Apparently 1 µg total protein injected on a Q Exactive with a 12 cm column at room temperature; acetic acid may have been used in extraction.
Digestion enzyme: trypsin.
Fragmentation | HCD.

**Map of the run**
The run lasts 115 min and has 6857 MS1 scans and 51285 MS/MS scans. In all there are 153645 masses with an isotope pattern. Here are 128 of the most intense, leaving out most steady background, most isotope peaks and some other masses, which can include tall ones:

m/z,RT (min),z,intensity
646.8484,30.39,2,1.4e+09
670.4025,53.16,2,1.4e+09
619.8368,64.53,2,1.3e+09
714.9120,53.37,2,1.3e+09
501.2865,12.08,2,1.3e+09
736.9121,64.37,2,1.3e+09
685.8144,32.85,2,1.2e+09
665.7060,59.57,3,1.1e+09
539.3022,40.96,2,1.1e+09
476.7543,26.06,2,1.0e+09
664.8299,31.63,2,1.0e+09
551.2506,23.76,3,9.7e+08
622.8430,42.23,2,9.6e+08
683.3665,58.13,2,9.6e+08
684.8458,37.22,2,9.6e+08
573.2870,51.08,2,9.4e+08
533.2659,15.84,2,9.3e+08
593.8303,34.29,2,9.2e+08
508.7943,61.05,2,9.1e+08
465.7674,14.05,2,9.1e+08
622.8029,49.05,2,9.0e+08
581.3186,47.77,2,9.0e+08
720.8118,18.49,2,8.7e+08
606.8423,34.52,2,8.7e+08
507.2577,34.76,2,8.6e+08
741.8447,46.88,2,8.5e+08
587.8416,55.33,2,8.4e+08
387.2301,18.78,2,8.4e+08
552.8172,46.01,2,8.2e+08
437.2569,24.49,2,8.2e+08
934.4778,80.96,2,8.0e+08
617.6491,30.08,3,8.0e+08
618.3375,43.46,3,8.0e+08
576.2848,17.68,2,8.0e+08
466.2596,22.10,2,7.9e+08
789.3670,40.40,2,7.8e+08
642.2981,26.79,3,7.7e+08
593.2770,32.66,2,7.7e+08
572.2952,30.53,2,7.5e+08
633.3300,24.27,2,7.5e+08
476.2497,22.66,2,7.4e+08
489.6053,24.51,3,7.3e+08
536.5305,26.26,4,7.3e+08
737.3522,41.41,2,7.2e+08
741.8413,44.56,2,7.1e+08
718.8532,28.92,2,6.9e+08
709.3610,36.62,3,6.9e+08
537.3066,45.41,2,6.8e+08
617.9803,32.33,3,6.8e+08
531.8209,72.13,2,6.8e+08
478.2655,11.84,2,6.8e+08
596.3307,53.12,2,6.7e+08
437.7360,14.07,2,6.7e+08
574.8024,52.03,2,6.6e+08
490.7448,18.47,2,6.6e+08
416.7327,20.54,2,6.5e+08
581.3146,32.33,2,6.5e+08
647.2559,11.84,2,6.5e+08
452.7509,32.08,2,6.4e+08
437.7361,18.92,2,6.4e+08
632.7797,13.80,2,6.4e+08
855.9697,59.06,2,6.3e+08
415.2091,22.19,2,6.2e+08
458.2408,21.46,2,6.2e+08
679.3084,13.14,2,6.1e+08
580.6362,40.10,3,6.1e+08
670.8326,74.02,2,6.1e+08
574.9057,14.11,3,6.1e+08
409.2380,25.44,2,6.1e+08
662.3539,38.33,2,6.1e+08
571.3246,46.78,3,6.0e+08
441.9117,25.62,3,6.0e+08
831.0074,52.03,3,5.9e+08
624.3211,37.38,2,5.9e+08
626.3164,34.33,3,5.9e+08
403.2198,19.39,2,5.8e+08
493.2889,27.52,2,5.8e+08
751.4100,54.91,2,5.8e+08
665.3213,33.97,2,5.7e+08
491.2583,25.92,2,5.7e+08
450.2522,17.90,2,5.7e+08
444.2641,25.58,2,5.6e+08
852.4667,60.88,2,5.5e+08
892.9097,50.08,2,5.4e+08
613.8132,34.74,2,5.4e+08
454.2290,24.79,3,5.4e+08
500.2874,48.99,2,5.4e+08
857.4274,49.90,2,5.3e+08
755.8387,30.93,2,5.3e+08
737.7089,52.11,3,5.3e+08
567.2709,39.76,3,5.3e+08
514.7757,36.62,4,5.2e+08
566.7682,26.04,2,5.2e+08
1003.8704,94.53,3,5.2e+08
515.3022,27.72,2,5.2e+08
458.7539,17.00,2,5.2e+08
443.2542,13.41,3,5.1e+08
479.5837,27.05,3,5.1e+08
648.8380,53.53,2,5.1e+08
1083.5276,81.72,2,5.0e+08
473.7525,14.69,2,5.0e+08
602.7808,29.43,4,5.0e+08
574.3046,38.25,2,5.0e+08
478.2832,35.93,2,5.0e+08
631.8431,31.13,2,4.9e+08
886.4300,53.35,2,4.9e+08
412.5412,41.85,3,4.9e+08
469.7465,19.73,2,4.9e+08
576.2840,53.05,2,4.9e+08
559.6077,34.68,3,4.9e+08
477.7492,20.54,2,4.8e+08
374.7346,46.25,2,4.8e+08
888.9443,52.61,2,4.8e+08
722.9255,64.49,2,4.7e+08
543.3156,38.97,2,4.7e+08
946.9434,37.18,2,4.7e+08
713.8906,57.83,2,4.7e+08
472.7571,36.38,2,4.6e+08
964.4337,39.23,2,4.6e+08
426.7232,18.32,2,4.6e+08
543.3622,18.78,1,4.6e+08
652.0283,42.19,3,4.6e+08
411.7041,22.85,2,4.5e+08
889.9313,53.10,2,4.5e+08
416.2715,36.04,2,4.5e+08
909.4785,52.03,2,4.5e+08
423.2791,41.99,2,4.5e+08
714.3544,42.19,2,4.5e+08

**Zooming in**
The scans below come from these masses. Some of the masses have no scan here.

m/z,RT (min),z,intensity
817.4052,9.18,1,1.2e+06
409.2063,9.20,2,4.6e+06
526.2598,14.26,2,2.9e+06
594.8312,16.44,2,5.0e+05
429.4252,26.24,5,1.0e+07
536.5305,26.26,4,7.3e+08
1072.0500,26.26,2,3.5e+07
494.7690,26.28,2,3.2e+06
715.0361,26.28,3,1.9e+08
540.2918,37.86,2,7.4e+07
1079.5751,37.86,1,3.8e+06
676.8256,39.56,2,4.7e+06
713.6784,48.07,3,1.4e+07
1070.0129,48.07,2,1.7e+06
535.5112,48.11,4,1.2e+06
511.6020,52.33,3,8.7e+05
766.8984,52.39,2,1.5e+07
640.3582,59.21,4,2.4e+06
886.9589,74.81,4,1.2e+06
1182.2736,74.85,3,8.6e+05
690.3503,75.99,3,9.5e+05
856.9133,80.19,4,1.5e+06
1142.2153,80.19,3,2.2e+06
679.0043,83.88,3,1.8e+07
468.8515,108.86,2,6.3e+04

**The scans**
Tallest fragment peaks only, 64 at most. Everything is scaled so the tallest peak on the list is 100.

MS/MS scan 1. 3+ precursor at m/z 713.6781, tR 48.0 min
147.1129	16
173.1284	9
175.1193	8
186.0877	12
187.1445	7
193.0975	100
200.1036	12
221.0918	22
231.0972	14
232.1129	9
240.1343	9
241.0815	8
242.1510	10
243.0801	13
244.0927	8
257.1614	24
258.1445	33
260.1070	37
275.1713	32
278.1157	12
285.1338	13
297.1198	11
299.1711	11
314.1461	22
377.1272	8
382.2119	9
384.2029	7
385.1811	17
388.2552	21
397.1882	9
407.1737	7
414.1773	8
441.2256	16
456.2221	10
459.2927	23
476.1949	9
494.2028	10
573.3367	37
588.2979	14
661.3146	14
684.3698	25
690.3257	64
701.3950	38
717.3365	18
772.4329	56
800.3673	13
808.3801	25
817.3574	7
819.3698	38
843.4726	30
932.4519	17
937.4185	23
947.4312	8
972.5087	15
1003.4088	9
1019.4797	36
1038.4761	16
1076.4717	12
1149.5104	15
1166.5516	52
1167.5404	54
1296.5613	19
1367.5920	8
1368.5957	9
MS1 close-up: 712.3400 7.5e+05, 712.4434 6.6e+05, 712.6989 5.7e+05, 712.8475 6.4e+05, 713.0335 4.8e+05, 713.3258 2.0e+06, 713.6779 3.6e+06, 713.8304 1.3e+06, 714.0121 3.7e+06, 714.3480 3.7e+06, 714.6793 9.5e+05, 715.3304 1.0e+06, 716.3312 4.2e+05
Explained peaks: 147.1129 = y1 +K | 275.1713 = y2 +Q | 388.2552 = y3 +I | 459.2927 = y4 +A | 573.3367 = y5 +N | 701.3950 = y6 +Q | 772.4329 = y7 +A | 843.4726 = y8 +A | 972.5087 = y9 +E | 221.0918 = b2 +GY | 278.1157 = b3 +G | 661.3146 = b6 +FVH | 808.3801 = b7 +F | 937.4185 = b8 +E | 1038.4761 = b9 +T | 1296.5613 = b11 +EE | 1367.5920 = b12 +A | 257.1614 = y2-H2O | 258.1445 = y2-NH3 | 684.3698 = y6-NH3 | 260.1070 = b3-H2O | 407.1737 = b4-H2O | 1149.5104 = b10-H2O | 193.0975 = a2 | 186.0877 = int. NA | 200.1036 = int. AQ | 231.0972 = int. ET | 242.1510 = int. IQ | 285.1338 = int. HF | 299.1711 = int. NAI | 314.1461 = int. AQN | 384.2029 = int. FVH | 385.1811 = int. AAQN | 414.1773 = int. HFE | 441.2256 = int. GFVH | 1368.5957 = b12+i
Proposed peptide: GYGFVHFETEEAAQNAIQK - 99%

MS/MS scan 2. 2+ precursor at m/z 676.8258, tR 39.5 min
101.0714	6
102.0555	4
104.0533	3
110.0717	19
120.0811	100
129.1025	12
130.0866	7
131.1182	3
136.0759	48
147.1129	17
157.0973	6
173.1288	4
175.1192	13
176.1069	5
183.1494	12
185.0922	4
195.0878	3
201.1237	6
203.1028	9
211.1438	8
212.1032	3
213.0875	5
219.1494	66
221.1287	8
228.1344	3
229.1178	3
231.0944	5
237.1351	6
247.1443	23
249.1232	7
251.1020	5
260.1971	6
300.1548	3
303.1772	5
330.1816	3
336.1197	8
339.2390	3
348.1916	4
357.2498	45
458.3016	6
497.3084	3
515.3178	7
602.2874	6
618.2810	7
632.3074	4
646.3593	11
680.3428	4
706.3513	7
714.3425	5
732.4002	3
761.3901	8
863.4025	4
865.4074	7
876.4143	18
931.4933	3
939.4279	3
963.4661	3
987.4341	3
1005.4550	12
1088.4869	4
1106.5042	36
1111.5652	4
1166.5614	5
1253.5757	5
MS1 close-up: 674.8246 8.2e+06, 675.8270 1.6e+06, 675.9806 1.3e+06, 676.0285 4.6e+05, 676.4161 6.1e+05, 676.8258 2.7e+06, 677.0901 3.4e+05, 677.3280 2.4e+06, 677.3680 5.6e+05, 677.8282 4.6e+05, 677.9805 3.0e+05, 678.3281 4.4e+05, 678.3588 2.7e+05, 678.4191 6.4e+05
Explained peaks: 147.1129 = y1 +K | 260.1971 = y2 +L | 357.2498 = y3 +P | 458.3016 = y4 +T | 515.3178 = y5 +G | 646.3593 = y6 +M | 761.3901 = y7 +D | 876.4143 = y8 +D | 1005.4550 = y9 +E | 1106.5042 = y10 +T | 1253.5757 = y11 +F | 247.1443 = b2 +VF | 348.1916 = b3 +T | 129.1025 = y1-H2O | 130.0866 = y1-NH3 | 339.2390 = y3-H2O | 497.3084 = y5-H2O | 1088.4869 = y10-H2O | 618.2810 = y11-H2O(2+) | 330.1816 = b3-H2O | 219.1494 = a2 | 183.1494 = int. PL-CO | 211.1438 = int. PL | 221.1287 = int. FT-CO | 249.1232 = int. FT | 102.0555 = immonium E | 104.0533 = immonium M | 120.0811 = immonium F
Proposed peptide: VFTEDDMGTPLK - 99%

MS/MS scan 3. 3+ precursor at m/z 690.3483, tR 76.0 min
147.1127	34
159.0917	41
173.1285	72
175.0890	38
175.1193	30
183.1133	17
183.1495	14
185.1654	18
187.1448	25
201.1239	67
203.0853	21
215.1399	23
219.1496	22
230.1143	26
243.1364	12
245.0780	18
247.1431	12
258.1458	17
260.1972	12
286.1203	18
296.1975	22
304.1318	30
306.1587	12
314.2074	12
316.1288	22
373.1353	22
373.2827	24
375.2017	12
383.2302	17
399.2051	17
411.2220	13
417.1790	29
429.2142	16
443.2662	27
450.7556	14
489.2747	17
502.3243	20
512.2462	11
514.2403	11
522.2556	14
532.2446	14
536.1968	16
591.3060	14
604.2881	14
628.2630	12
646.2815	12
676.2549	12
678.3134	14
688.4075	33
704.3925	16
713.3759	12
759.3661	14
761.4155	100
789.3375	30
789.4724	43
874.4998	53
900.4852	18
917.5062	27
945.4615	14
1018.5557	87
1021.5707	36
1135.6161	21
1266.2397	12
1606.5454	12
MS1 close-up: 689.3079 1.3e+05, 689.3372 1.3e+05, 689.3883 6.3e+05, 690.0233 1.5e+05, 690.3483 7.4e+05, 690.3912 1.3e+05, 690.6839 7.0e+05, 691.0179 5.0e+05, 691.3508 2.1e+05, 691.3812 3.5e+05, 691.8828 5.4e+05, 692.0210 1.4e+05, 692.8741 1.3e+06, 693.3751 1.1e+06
Explained peaks: 147.1127 = y1 +K | 260.1972 = y2 +L | 373.2827 = y3 +L | 187.1448 = y3(2+) | 502.3243 = y4 +E | 688.4075 = y5 +W | 917.5062 = y7 +QT | 1018.5557 = y8 +T | 203.0853 = b2 +MA | 304.1318 = b3 +T | 532.2446 = b5 +ID | 789.3375 = b7 +EQ | 900.4852 = y7-NH3 | 286.1203 = b3-H2O | 399.2051 = b4-H2O | 514.2403 = b5-H2O | 175.0890 = a2 | 373.1353 = int. DEQ | 417.1790 = int. TWE | 429.2142 = int. WEL | 536.1968 = int. DEQY | 159.0917 = immonium W
Proposed peptide: MATIDEQYVTQTWELLK - 99%

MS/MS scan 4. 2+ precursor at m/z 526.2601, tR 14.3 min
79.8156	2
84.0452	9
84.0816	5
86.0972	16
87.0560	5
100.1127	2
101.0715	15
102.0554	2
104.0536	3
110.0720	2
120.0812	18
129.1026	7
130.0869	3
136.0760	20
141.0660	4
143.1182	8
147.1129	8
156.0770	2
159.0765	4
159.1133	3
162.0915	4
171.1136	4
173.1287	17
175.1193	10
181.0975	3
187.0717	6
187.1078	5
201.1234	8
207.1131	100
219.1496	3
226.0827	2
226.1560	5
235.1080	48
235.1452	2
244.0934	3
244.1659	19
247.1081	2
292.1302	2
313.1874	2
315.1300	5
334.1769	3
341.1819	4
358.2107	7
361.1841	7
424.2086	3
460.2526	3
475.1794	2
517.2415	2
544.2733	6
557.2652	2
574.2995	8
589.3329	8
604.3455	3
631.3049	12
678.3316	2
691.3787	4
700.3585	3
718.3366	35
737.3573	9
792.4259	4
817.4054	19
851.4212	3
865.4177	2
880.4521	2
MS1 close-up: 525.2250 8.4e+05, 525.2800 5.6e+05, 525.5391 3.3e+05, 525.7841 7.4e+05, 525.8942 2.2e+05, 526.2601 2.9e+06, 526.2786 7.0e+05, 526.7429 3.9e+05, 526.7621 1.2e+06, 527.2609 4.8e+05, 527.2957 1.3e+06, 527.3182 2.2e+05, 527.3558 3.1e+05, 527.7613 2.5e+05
Explained peaks: 147.1129 = y1 +K | 244.1659 = y2 +P | 358.2107 = y3 +N | 544.2733 = y5 +GE | 631.3049 = y6 +S | 718.3366 = y7 +S | 817.4054 = y8 +V | 235.1080 = b2 +SF | 334.1769 = b3 +V | 129.1026 = y1-H2O | 130.0869 = y1-NH3 | 226.1560 = y2-H2O | 341.1819 = y3-NH3 | 207.1131 = a2 | 159.0765 = int. GE-CO | 159.1133 = int. VS-CO | 187.0717 = int. GE | 187.1078 = int. VS | 226.0827 = int. EN-H2O | 244.0934 = int. EN | 84.0452 = immonium E-H2O | 84.0816 = immonium K-NH3 | 87.0560 = immonium N | 102.0554 = immonium E | 120.0812 = immonium F
Proposed peptide: SFVSSGENPK - 99%

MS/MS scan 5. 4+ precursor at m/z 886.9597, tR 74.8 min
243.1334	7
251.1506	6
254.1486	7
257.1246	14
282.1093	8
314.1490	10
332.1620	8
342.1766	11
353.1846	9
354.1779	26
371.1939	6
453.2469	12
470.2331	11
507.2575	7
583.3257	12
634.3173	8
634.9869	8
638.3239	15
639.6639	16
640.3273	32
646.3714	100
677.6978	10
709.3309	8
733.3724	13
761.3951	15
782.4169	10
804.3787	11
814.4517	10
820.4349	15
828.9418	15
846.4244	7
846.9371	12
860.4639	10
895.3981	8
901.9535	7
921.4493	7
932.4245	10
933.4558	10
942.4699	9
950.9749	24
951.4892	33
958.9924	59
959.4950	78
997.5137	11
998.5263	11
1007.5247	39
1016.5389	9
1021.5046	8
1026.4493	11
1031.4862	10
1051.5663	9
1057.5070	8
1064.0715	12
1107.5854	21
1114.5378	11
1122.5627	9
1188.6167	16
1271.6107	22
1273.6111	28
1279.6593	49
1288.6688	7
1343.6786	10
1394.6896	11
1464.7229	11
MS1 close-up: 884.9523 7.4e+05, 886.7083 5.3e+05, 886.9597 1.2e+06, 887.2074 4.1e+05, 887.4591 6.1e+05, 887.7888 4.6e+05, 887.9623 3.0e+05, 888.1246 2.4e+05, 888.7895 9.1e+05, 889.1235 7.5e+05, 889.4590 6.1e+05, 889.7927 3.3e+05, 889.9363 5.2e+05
Explained peaks: 646.3714 = y5 | 761.3951 = y6 +D | 860.4639 = y7 +V | 997.5137 = y8 +H | 1279.6593 = y11 +PNA | 640.3273 = y11(2+) | 1464.7229 = y13 +AN | 782.4169 = y14(2+) +V | 846.4244 = y15(2+) +Q | 958.9924 = y17(2+) +PQ | 639.6639 = y17(3+) | 342.1766 = b3 +NVQ | 470.2331 = b4 +Q | 583.3257 = b5 +L | 1031.4862 = b9 | 1273.6111 = b11 +IE | 901.9535 = y16-NH3(2+) | 353.1846 = int. EIQ-H2O | 354.1779 = int. PQQ | 371.1939 = int. EIQ | 453.2469 = int. PQQV | 638.3239 = int. PQQVAN | 959.4950 = y17(2+)+i
Proposed peptide: NVQQLGFEDIEIQIPQQVANPNAHVDPNIFR isolated at M+1 - 85%

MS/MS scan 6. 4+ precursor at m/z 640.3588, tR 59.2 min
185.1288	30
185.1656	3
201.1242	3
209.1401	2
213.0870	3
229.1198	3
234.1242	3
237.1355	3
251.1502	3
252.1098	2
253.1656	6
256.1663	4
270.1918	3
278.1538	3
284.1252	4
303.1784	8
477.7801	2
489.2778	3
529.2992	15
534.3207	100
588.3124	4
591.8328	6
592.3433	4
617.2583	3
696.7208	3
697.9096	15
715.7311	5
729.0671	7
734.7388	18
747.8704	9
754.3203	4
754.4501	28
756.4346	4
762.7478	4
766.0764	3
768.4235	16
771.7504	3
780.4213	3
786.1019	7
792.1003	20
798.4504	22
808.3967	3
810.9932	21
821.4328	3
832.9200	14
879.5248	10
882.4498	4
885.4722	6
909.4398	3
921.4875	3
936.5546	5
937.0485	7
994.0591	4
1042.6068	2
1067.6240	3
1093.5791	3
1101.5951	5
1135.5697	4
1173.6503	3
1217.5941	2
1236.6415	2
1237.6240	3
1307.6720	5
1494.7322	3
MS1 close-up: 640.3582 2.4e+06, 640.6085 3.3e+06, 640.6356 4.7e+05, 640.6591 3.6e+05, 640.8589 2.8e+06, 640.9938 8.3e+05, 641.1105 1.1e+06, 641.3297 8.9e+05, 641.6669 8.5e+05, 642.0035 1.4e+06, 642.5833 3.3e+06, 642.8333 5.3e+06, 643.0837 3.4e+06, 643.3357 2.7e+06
Explained peaks: 303.1784 = y3 +GAR | 588.3124 = y6 +GVE | 798.4504 = y8 +PI | 477.7801 = y9(2+) +R | 1067.6240 = y10 +L | 534.3207 = y10(2+) | 591.8328 = y11(2+) +D | 697.9096 = y13(2+) +LV | 754.4501 = y14(2+) +L | 810.9932 = y15(2+) +L | 879.5248 = y16(2+) +H | 936.5546 = y17(2+) +N | 994.0591 = y18(2+) +D | 696.7208 = y19(3+) +T | 715.7311 = y20(3+) +G | 1101.5951 = y21(2+) +G | 734.7388 = y21(3+) | 768.4235 = y22(3+) +T | 792.1003 = y23(3+) +A | 185.1288 = b2 +AL | 256.1663 = b3 +A | 771.7504 = b23(3+) | 201.1242 = int. DL-CO | 229.1198 = int. DL | 251.1502 = int. HL | 252.1098 = int. NH | 270.1918 = int. LR | 937.0485 = y17(2+)+i
Proposed peptide: ALATGGTDNHLLLVDLRPIGVEGAR - 99%

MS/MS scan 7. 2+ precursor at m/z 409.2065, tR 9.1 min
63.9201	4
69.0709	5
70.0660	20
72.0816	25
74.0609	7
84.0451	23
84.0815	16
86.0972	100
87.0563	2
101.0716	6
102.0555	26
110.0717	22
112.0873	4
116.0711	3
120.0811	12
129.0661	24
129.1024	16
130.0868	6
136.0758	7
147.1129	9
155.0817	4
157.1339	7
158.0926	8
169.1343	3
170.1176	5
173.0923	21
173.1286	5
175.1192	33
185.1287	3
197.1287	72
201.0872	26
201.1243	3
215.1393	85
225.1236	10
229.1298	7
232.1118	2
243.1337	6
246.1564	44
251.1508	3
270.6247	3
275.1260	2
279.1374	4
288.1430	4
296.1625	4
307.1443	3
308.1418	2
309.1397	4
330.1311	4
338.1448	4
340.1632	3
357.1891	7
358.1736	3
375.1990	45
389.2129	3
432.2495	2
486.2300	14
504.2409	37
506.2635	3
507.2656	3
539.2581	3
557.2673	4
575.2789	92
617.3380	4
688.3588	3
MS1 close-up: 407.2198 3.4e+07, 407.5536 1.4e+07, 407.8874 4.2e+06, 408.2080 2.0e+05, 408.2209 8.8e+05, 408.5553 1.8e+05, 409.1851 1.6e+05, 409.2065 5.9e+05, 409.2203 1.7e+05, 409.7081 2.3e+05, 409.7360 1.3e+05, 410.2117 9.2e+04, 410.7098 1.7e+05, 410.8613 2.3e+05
Explained peaks: 175.1192 = y1 +R | 246.1564 = y2 +A | 375.1990 = y3 +E | 504.2409 = y4 +E | 575.2789 = y5 +A | 288.1430 = y5(2+) | 688.3588 = y6 +I | 243.1337 = b2 +EI | 158.0926 = y1-NH3 | 229.1298 = y2-NH3 | 357.1891 = y3-H2O | 358.1736 = y3-NH3 | 486.2300 = y4-H2O | 557.2673 = y5-H2O | 279.1374 = y5-H2O(2+) | 225.1236 = b2-H2O | 296.1625 = b3-H2O | 102.0555 = a1 | 215.1393 = a2 | 157.1339 = int. IA-CO | 173.0923 = int. AE-CO | 185.1287 = int. IA | 201.0872 = int. AE | 330.1311 = int. AEE | 84.0451 = immonium E-H2O | 86.0972 = immonium L/I | 112.0873 = immonium R-NH3
Proposed peptide: EIAEEAR - 98%

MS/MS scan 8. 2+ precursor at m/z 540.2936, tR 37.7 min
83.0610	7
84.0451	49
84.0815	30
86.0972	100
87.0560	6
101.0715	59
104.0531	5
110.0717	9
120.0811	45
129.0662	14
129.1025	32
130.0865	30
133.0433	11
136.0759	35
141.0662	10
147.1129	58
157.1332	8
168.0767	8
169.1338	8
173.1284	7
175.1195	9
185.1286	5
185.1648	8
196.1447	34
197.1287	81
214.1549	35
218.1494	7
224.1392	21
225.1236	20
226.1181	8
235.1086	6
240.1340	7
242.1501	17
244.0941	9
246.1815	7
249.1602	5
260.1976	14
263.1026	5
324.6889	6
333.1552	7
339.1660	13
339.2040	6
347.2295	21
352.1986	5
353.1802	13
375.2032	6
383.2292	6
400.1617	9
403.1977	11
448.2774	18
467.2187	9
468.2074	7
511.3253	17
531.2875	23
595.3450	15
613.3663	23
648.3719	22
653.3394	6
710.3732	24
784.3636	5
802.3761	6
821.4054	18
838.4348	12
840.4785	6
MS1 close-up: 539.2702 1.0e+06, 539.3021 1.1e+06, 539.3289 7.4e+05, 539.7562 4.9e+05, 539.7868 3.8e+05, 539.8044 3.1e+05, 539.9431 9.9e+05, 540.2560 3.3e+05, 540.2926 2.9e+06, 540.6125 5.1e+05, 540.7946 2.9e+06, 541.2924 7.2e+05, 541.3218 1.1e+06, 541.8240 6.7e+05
Explained peaks: 147.1129 = y1 +K | 260.1976 = y2 +L | 347.2295 = y3 +S | 448.2774 = y4 +T | 595.3450 = y5 +F | 710.3732 = y6 +D | 838.4348 = y7 +Q | 242.1501 = b2 +QL | 129.1025 = y1-H2O | 130.0865 = y1-NH3 | 821.4054 = y7-NH3 | 224.1392 = b2-H2O | 225.1236 = b2-NH3 | 352.1986 = b3-H2O | 353.1802 = b3-NH3 | 468.2074 = b4-NH3 | 802.3761 = b7-H2O | 101.0715 = a1 | 214.1549 = a2 | 531.2875 = prec-H2O(2+) | 235.1086 = int. DF-CO | 244.0941 = int. QD | 263.1026 = int. DF | 84.0451 = immonium Q-NH3 | 84.0815 = immonium K-NH3 | 86.0972 = immonium L/I | 120.0811 = immonium F
Proposed peptide: QLQDFTSLK - 99%

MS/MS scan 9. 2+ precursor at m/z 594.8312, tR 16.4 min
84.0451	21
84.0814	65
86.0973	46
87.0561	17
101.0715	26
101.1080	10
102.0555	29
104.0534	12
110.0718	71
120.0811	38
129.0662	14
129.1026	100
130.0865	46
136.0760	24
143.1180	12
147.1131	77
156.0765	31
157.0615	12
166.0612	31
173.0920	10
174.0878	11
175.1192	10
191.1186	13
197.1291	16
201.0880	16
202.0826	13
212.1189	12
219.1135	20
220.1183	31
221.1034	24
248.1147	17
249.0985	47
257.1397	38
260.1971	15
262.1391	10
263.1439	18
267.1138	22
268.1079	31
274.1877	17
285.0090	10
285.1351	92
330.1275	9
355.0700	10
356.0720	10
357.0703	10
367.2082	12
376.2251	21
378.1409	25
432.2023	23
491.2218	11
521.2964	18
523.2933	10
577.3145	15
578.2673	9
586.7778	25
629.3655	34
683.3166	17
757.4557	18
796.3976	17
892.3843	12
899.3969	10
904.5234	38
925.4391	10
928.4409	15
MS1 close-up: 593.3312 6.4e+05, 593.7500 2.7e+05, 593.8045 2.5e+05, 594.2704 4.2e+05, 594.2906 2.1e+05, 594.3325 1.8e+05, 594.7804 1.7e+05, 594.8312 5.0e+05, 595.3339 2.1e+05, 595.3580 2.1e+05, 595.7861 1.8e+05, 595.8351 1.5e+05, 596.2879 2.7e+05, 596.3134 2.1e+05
Explained peaks: 147.1131 = y1 +K | 629.3655 = y6 | 757.4557 = y7 +K | 904.5234 = y8 +F | 521.2964 = y9(2+) +H | 285.1351 = b2 +FH | 432.2023 = b3 +F | 129.1026 = y1-H2O | 130.0865 = y1-NH3 | 257.1397 = a2 | 84.0451 = immonium Q-NH3 | 84.0814 = immonium K-NH3 | 101.0715 = immonium Q | 101.1080 = immonium K | 110.0718 = immonium H | 120.0811 = immonium F
Proposed peptide: FHFKPTQGVK - 99%

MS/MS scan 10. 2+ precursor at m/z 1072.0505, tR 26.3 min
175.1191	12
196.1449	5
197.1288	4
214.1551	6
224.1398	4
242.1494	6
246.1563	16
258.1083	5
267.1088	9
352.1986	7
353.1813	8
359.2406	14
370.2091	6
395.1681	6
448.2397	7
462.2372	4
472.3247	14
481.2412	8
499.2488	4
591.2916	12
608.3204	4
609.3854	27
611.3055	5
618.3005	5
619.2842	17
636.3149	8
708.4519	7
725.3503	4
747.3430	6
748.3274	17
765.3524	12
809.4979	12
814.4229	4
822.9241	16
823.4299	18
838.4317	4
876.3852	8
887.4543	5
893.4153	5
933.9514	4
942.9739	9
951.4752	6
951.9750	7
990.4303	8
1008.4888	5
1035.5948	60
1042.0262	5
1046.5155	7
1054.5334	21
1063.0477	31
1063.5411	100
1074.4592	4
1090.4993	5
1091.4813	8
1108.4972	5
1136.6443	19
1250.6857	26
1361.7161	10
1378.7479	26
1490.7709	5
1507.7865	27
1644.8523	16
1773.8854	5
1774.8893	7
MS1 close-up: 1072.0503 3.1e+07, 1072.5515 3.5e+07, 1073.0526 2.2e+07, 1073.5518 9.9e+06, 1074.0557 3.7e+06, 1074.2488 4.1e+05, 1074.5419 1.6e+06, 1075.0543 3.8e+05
Explained peaks: 175.1191 = y1 +R | 246.1563 = y2 +A | 359.2406 = y3 +I | 472.3247 = y4 +L | 609.3854 = y5 +H | 708.4519 = y6 +V | 809.4979 = y7 +T | 1035.5948 = y9 +PE | 1136.6443 = y10 +T | 1250.6857 = y11 +N | 1378.7479 = y12 +Q | 1507.7865 = y13 +E | 1644.8523 = y14 +H | 822.9241 = y14(2+) | 1773.8854 = y15 +E | 887.4543 = y15(2+) | 951.4752 = y16(2+) +Q | 242.1494 = b2 +QI | 370.2091 = b3 +Q | 499.2488 = b4 +E | 636.3149 = b5 +H | 765.3524 = b6 +E | 893.4153 = b7 +Q | 1108.4972 = b9 +NT | 1361.7161 = y12-NH3 | 1490.7709 = y13-NH3 | 814.4229 = y14-NH3(2+) | 942.9739 = y16-NH3(2+) | 224.1398 = b2-H2O | 352.1986 = b3-H2O | 353.1813 = b3-NH3 | 481.2412 = b4-H2O | 618.3005 = b5-H2O | 619.2842 = b5-NH3 | 747.3430 = b6-H2O | 748.3274 = b6-NH3 | 876.3852 = b7-NH3 | 990.4303 = b8-NH3 | 1090.4993 = b9-H2O | 1091.4813 = b9-NH3 | 214.1551 = a2 | 1063.0477 = prec-H2O(2+) | 1063.5411 = prec-NH3(2+) | 258.1083 = int. QE | 267.1088 = int. EH | 395.1681 = int. QEH | 823.4299 = y14(2+)+i | 951.9750 = y16(2+)+i | 1774.8893 = y15+i
Proposed peptide: QIQEHEQNTPETVHLIAR - 99%

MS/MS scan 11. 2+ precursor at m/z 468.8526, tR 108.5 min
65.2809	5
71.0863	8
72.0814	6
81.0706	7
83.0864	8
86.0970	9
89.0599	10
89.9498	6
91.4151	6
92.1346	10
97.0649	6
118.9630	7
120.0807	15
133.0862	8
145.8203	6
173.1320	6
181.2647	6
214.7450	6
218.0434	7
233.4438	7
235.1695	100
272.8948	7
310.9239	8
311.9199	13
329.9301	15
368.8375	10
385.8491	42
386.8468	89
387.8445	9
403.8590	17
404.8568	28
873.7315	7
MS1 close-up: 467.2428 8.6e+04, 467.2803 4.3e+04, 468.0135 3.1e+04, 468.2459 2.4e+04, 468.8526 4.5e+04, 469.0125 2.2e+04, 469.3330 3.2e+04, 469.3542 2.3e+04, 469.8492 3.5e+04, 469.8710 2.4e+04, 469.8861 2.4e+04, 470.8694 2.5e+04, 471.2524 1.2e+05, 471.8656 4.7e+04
Explained peaks: none made
Proposed peptide: no confident match

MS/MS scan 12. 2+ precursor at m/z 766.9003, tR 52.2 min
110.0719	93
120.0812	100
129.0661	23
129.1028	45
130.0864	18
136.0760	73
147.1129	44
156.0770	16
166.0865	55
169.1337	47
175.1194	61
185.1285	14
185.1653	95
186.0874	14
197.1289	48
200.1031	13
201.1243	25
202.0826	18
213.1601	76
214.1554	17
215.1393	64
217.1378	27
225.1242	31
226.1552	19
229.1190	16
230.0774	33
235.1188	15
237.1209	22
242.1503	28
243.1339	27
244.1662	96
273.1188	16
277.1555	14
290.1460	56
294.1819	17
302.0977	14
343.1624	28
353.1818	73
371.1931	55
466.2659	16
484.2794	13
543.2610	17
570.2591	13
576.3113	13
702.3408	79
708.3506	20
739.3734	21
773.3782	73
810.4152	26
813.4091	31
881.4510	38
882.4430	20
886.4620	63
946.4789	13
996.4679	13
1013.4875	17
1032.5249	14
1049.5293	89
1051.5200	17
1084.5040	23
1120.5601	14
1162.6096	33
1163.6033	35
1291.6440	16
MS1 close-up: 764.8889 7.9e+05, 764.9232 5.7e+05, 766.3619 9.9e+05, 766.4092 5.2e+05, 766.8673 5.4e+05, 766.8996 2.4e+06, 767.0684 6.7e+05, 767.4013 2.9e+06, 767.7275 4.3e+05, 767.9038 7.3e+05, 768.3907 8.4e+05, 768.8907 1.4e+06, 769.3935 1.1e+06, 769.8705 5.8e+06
Explained peaks: 175.1194 = y1 +R | 290.1460 = y2 +D | 702.3408 = y6 | 773.3782 = y7 +A | 886.4620 = y8 +L | 1049.5293 = y9 +Y | 1162.6096 = y10 +I | 243.1339 = b2 +EI | 371.1931 = b3 +Q | 484.2794 = b4 +I | 273.1188 = y2-NH3 | 343.1624 = y6-NH3(2+) | 225.1242 = b2-H2O | 353.1818 = b3-H2O | 466.2659 = b4-H2O | 215.1393 = a2 | 136.0760 = immonium Y | 1163.6033 = y10+i
Proposed peptide: EIQIYLAPTVDDR - 99%

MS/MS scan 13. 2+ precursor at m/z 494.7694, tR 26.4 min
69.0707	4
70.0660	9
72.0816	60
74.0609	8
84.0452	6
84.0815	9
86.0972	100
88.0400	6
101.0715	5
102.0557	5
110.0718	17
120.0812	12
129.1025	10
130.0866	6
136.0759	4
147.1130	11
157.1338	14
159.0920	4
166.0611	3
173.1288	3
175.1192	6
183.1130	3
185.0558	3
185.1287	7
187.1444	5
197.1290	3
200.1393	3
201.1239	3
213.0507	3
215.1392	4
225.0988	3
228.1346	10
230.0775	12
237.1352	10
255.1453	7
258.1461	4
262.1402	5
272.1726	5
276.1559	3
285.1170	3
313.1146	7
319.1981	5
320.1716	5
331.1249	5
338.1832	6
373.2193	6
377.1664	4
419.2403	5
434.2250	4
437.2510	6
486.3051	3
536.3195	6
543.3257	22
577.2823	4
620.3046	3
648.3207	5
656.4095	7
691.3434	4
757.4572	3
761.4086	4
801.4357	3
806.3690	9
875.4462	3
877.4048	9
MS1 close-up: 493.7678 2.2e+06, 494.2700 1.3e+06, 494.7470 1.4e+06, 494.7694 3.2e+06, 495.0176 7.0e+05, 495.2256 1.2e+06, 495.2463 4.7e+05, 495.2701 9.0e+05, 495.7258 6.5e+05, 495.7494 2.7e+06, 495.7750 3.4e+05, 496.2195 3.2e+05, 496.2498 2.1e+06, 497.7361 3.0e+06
Explained peaks: 147.1130 = y1 +K | 262.1402 = y2 +D | 377.1664 = y3 +D | 577.2823 = y5 +TV | 648.3207 = y6 +A | 761.4086 = y7 +L | 875.4462 = y8 +N | 228.1346 = b2 +IN | 129.1025 = y1-H2O | 130.0866 = y1-NH3 | 200.1393 = a2 | 157.1338 = int. LA-CO | 173.1288 = int. TV-CO | 183.1130 = int. TV-H2O | 185.1287 = int. LA | 201.1239 = int. TV | 72.0816 = immonium V | 74.0609 = immonium T | 84.0815 = immonium K-NH3 | 86.0972 = immonium L/I | 88.0400 = immonium D
Proposed peptide: INLATVDDK - 99%

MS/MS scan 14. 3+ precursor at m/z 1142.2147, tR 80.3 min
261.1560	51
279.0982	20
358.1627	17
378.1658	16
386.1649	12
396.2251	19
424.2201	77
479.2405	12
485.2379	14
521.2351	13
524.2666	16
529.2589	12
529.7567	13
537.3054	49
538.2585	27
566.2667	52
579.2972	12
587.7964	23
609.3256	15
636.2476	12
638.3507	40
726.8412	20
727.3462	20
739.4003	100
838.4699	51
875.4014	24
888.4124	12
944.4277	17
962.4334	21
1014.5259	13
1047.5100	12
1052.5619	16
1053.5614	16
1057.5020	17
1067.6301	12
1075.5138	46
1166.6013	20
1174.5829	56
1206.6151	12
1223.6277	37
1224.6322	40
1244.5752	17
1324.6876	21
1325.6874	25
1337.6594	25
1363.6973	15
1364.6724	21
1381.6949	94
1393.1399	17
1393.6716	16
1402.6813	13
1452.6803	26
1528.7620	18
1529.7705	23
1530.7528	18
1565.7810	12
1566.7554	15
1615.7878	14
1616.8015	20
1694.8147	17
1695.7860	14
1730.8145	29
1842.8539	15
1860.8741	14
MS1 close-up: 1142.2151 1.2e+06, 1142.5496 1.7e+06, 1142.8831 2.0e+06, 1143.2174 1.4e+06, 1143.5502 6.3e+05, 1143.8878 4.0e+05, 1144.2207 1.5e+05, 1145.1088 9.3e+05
Explained peaks: 261.1560 = y2 +NK | 424.2201 = y3 +Y | 537.3054 = y4 +L | 638.3507 = y5 +T | 739.4003 = y6 +T | 838.4699 = y7 +V | 1052.5619 = y9 +DV | 1166.6013 = y10 +N | 1223.6277 = y11 +G | 1324.6876 = y12 +T | 1381.6949 = y13 +G | 1528.7620 = y14 +F | 1615.7878 = y15 +S | 1730.8145 = y16 +D | 479.2405 = b5 | 566.2667 = b6 +S | 875.4014 = b9 +PPD | 962.4334 = b10 +S | 1075.5138 = b11 +L | 538.2585 = b11(2+) | 1174.5829 = b12 +V | 587.7964 = b12(2+) | 1337.6594 = b13 +Y | 1452.6803 = b14 +D | 726.8412 = b14(2+) | 1565.7810 = b15 +L | 1694.8147 = b16 +E | 1206.6151 = y11-NH3 | 1363.6973 = y13-H2O | 1364.6724 = y13-NH3 | 1842.8539 = y17-NH3 | 944.4277 = b10-H2O | 1057.5020 = b11-H2O | 529.2589 = b11-H2O(2+) | 529.7567 = b11-NH3(2+) | 279.0982 = int. YD | 358.1627 = int. DLE | 378.1658 = int. VYD | 386.1649 = int. GNDV | 609.3256 = int. PPDSLV | 727.3462 = b14(2+)+i | 1053.5614 = y9+i | 1224.6322 = y11+i | 1325.6874 = y12+i | 1529.7705 = y14+i | 1616.8015 = y15+i
Proposed peptide: GQGVHSPPDSLVYDLEDSFGTGNDVVTTLYNK - 99%

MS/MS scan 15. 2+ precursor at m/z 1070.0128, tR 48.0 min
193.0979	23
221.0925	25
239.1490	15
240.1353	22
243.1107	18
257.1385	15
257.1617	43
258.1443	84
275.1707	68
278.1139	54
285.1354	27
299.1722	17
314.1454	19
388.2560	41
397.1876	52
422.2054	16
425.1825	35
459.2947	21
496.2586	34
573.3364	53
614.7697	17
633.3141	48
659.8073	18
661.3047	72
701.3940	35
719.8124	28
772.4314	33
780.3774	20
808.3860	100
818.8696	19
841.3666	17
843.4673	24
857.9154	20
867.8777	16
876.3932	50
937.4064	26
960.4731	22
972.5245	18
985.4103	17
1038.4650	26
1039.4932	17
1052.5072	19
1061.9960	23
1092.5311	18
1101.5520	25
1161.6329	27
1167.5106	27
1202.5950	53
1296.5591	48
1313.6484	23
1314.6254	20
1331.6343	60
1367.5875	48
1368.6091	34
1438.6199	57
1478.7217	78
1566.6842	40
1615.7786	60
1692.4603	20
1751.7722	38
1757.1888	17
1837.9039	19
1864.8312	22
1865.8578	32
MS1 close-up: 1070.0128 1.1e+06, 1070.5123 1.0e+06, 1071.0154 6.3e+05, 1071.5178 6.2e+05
The same neutral mass as scan 1, at another charge and at about the same time. Shared peaks include that scan's y2, y3, y4, y5, y6, y7, y8 and y9.
Explained peaks: 275.1707 = y2 +QK | 388.2560 = y3 +I | 459.2947 = y4 +A | 573.3364 = y5 +N | 701.3940 = y6 +Q | 772.4314 = y7 +A | 843.4673 = y8 +A | 972.5245 = y9 +E | 1101.5520 = y10 +E | 1202.5950 = y11 +T | 1331.6343 = y12 +E | 1478.7217 = y13 +F | 1615.7786 = y14 +H | 857.9154 = y15(2+) +V | 221.0925 = b2 +GY | 278.1139 = b3 +G | 425.1825 = b4 +F | 661.3047 = b6 +VH | 808.3860 = b7 +F | 937.4064 = b8 +E | 1038.4650 = b9 +T | 1167.5106 = b10 +E | 1296.5591 = b11 +E | 1367.5875 = b12 +A | 1438.6199 = b13 +A | 719.8124 = b13(2+) | 1566.6842 = b14 +Q | 1751.7722 = b16 +NA | 876.3932 = b16(2+) | 1864.8312 = b17 +I | 257.1617 = y2-H2O | 258.1443 = y2-NH3 | 1313.6484 = y12-H2O | 1314.6254 = y12-NH3 | 867.8777 = b16-NH3(2+) | 193.0979 = a2 | 397.1876 = a4 | 633.3141 = a6 | 780.3774 = a7 | 243.1107 = int. QN | 257.1385 = int. HF-CO | 285.1354 = int. HF | 299.1722 = int. NAI | 314.1454 = int. AQN
Proposed peptide: GYGFVHFETEEAAQNAIQK - 99%

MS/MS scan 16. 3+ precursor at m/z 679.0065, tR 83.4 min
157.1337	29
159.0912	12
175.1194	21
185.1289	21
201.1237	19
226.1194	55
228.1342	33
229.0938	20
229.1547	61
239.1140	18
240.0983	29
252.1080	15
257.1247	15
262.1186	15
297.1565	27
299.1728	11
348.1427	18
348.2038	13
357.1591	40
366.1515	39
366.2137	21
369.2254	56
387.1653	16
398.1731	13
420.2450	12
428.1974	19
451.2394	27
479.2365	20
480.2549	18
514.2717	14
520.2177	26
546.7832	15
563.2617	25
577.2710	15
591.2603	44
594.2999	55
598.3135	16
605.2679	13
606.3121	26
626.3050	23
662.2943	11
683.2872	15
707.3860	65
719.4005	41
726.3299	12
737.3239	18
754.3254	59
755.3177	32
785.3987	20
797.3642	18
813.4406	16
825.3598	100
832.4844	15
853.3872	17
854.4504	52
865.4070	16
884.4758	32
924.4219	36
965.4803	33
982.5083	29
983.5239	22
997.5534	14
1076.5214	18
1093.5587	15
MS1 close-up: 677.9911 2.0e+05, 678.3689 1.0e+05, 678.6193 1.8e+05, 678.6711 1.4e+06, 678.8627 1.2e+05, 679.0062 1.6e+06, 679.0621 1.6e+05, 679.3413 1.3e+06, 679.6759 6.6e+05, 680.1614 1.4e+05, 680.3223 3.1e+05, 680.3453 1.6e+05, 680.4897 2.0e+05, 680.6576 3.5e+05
Explained peaks: 229.1547 = y2 +PL | 366.2137 = y3 +H | 480.2549 = y4 +N | 594.2999 = y5 +N | 707.3860 = y6 +L | 854.4504 = y7 +F | 982.5083 = y8 +Q | 297.1565 = b3 +APQ | 428.1974 = b4 +M | 591.2603 = b5 +Y | 754.3254 = b6 +Y | 825.3598 = b7 +A | 924.4219 = b8 +V | 348.2038 = y3-H2O | 577.2710 = y5-NH3 | 965.4803 = y8-NH3 | 1093.5587 = y9-NH3 | 563.2617 = a5 | 726.3299 = a6 | 797.3642 = a7 | 299.1728 = int. AVQ | 357.1591 = int. PQM | 366.1515 = int. NNH | 398.1731 = int. YYA | 479.2365 = int. LNNH | 683.2872 = int. PQMYY
Proposed peptide: APQMYYAVQQFLNNHPL isolated at M+1 - 90%

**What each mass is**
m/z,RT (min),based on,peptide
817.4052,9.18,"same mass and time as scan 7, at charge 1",EIAEEAR
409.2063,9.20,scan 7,EIAEEAR
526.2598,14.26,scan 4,SFVSSGENPK
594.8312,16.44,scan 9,FHFKPTQGVK
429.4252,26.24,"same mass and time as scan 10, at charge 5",QIQEHEQNTPETVHLIAR
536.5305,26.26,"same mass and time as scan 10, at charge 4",QIQEHEQNTPETVHLIAR
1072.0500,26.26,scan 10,QIQEHEQNTPETVHLIAR
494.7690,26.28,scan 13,INLATVDDK
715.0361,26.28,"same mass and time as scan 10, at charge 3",QIQEHEQNTPETVHLIAR
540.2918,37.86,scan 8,QLQDFTSLK
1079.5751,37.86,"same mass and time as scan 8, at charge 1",QLQDFTSLK
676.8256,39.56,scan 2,VFTEDDMGTPLK
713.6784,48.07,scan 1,GYGFVHFETEEAAQNAIQK
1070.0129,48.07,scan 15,GYGFVHFETEEAAQNAIQK
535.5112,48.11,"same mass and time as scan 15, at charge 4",GYGFVHFETEEAAQNAIQK
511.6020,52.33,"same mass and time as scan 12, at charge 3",EIQIYLAPTVDDR
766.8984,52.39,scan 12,EIQIYLAPTVDDR
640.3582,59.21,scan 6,ALATGGTDNHLLLVDLRPIGVEGAR
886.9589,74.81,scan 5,NVQQLGFEDIEIQIPQQVANPNAHVDPNIFR isolated at M+1
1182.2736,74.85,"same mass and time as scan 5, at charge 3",NVQQLGFEDIEIQIPQQVANPNAHVDPNIFR isolated at M+1
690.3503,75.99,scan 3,MATIDEQYVTQTWELLK
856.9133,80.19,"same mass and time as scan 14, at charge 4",GQGVHSPPDSLVYDLEDSFGTGNDVVTTLYNK
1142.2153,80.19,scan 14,GQGVHSPPDSLVYDLEDSFGTGNDVVTTLYNK
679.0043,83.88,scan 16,APQMYYAVQQFLNNHPL isolated at M+1
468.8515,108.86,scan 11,unknown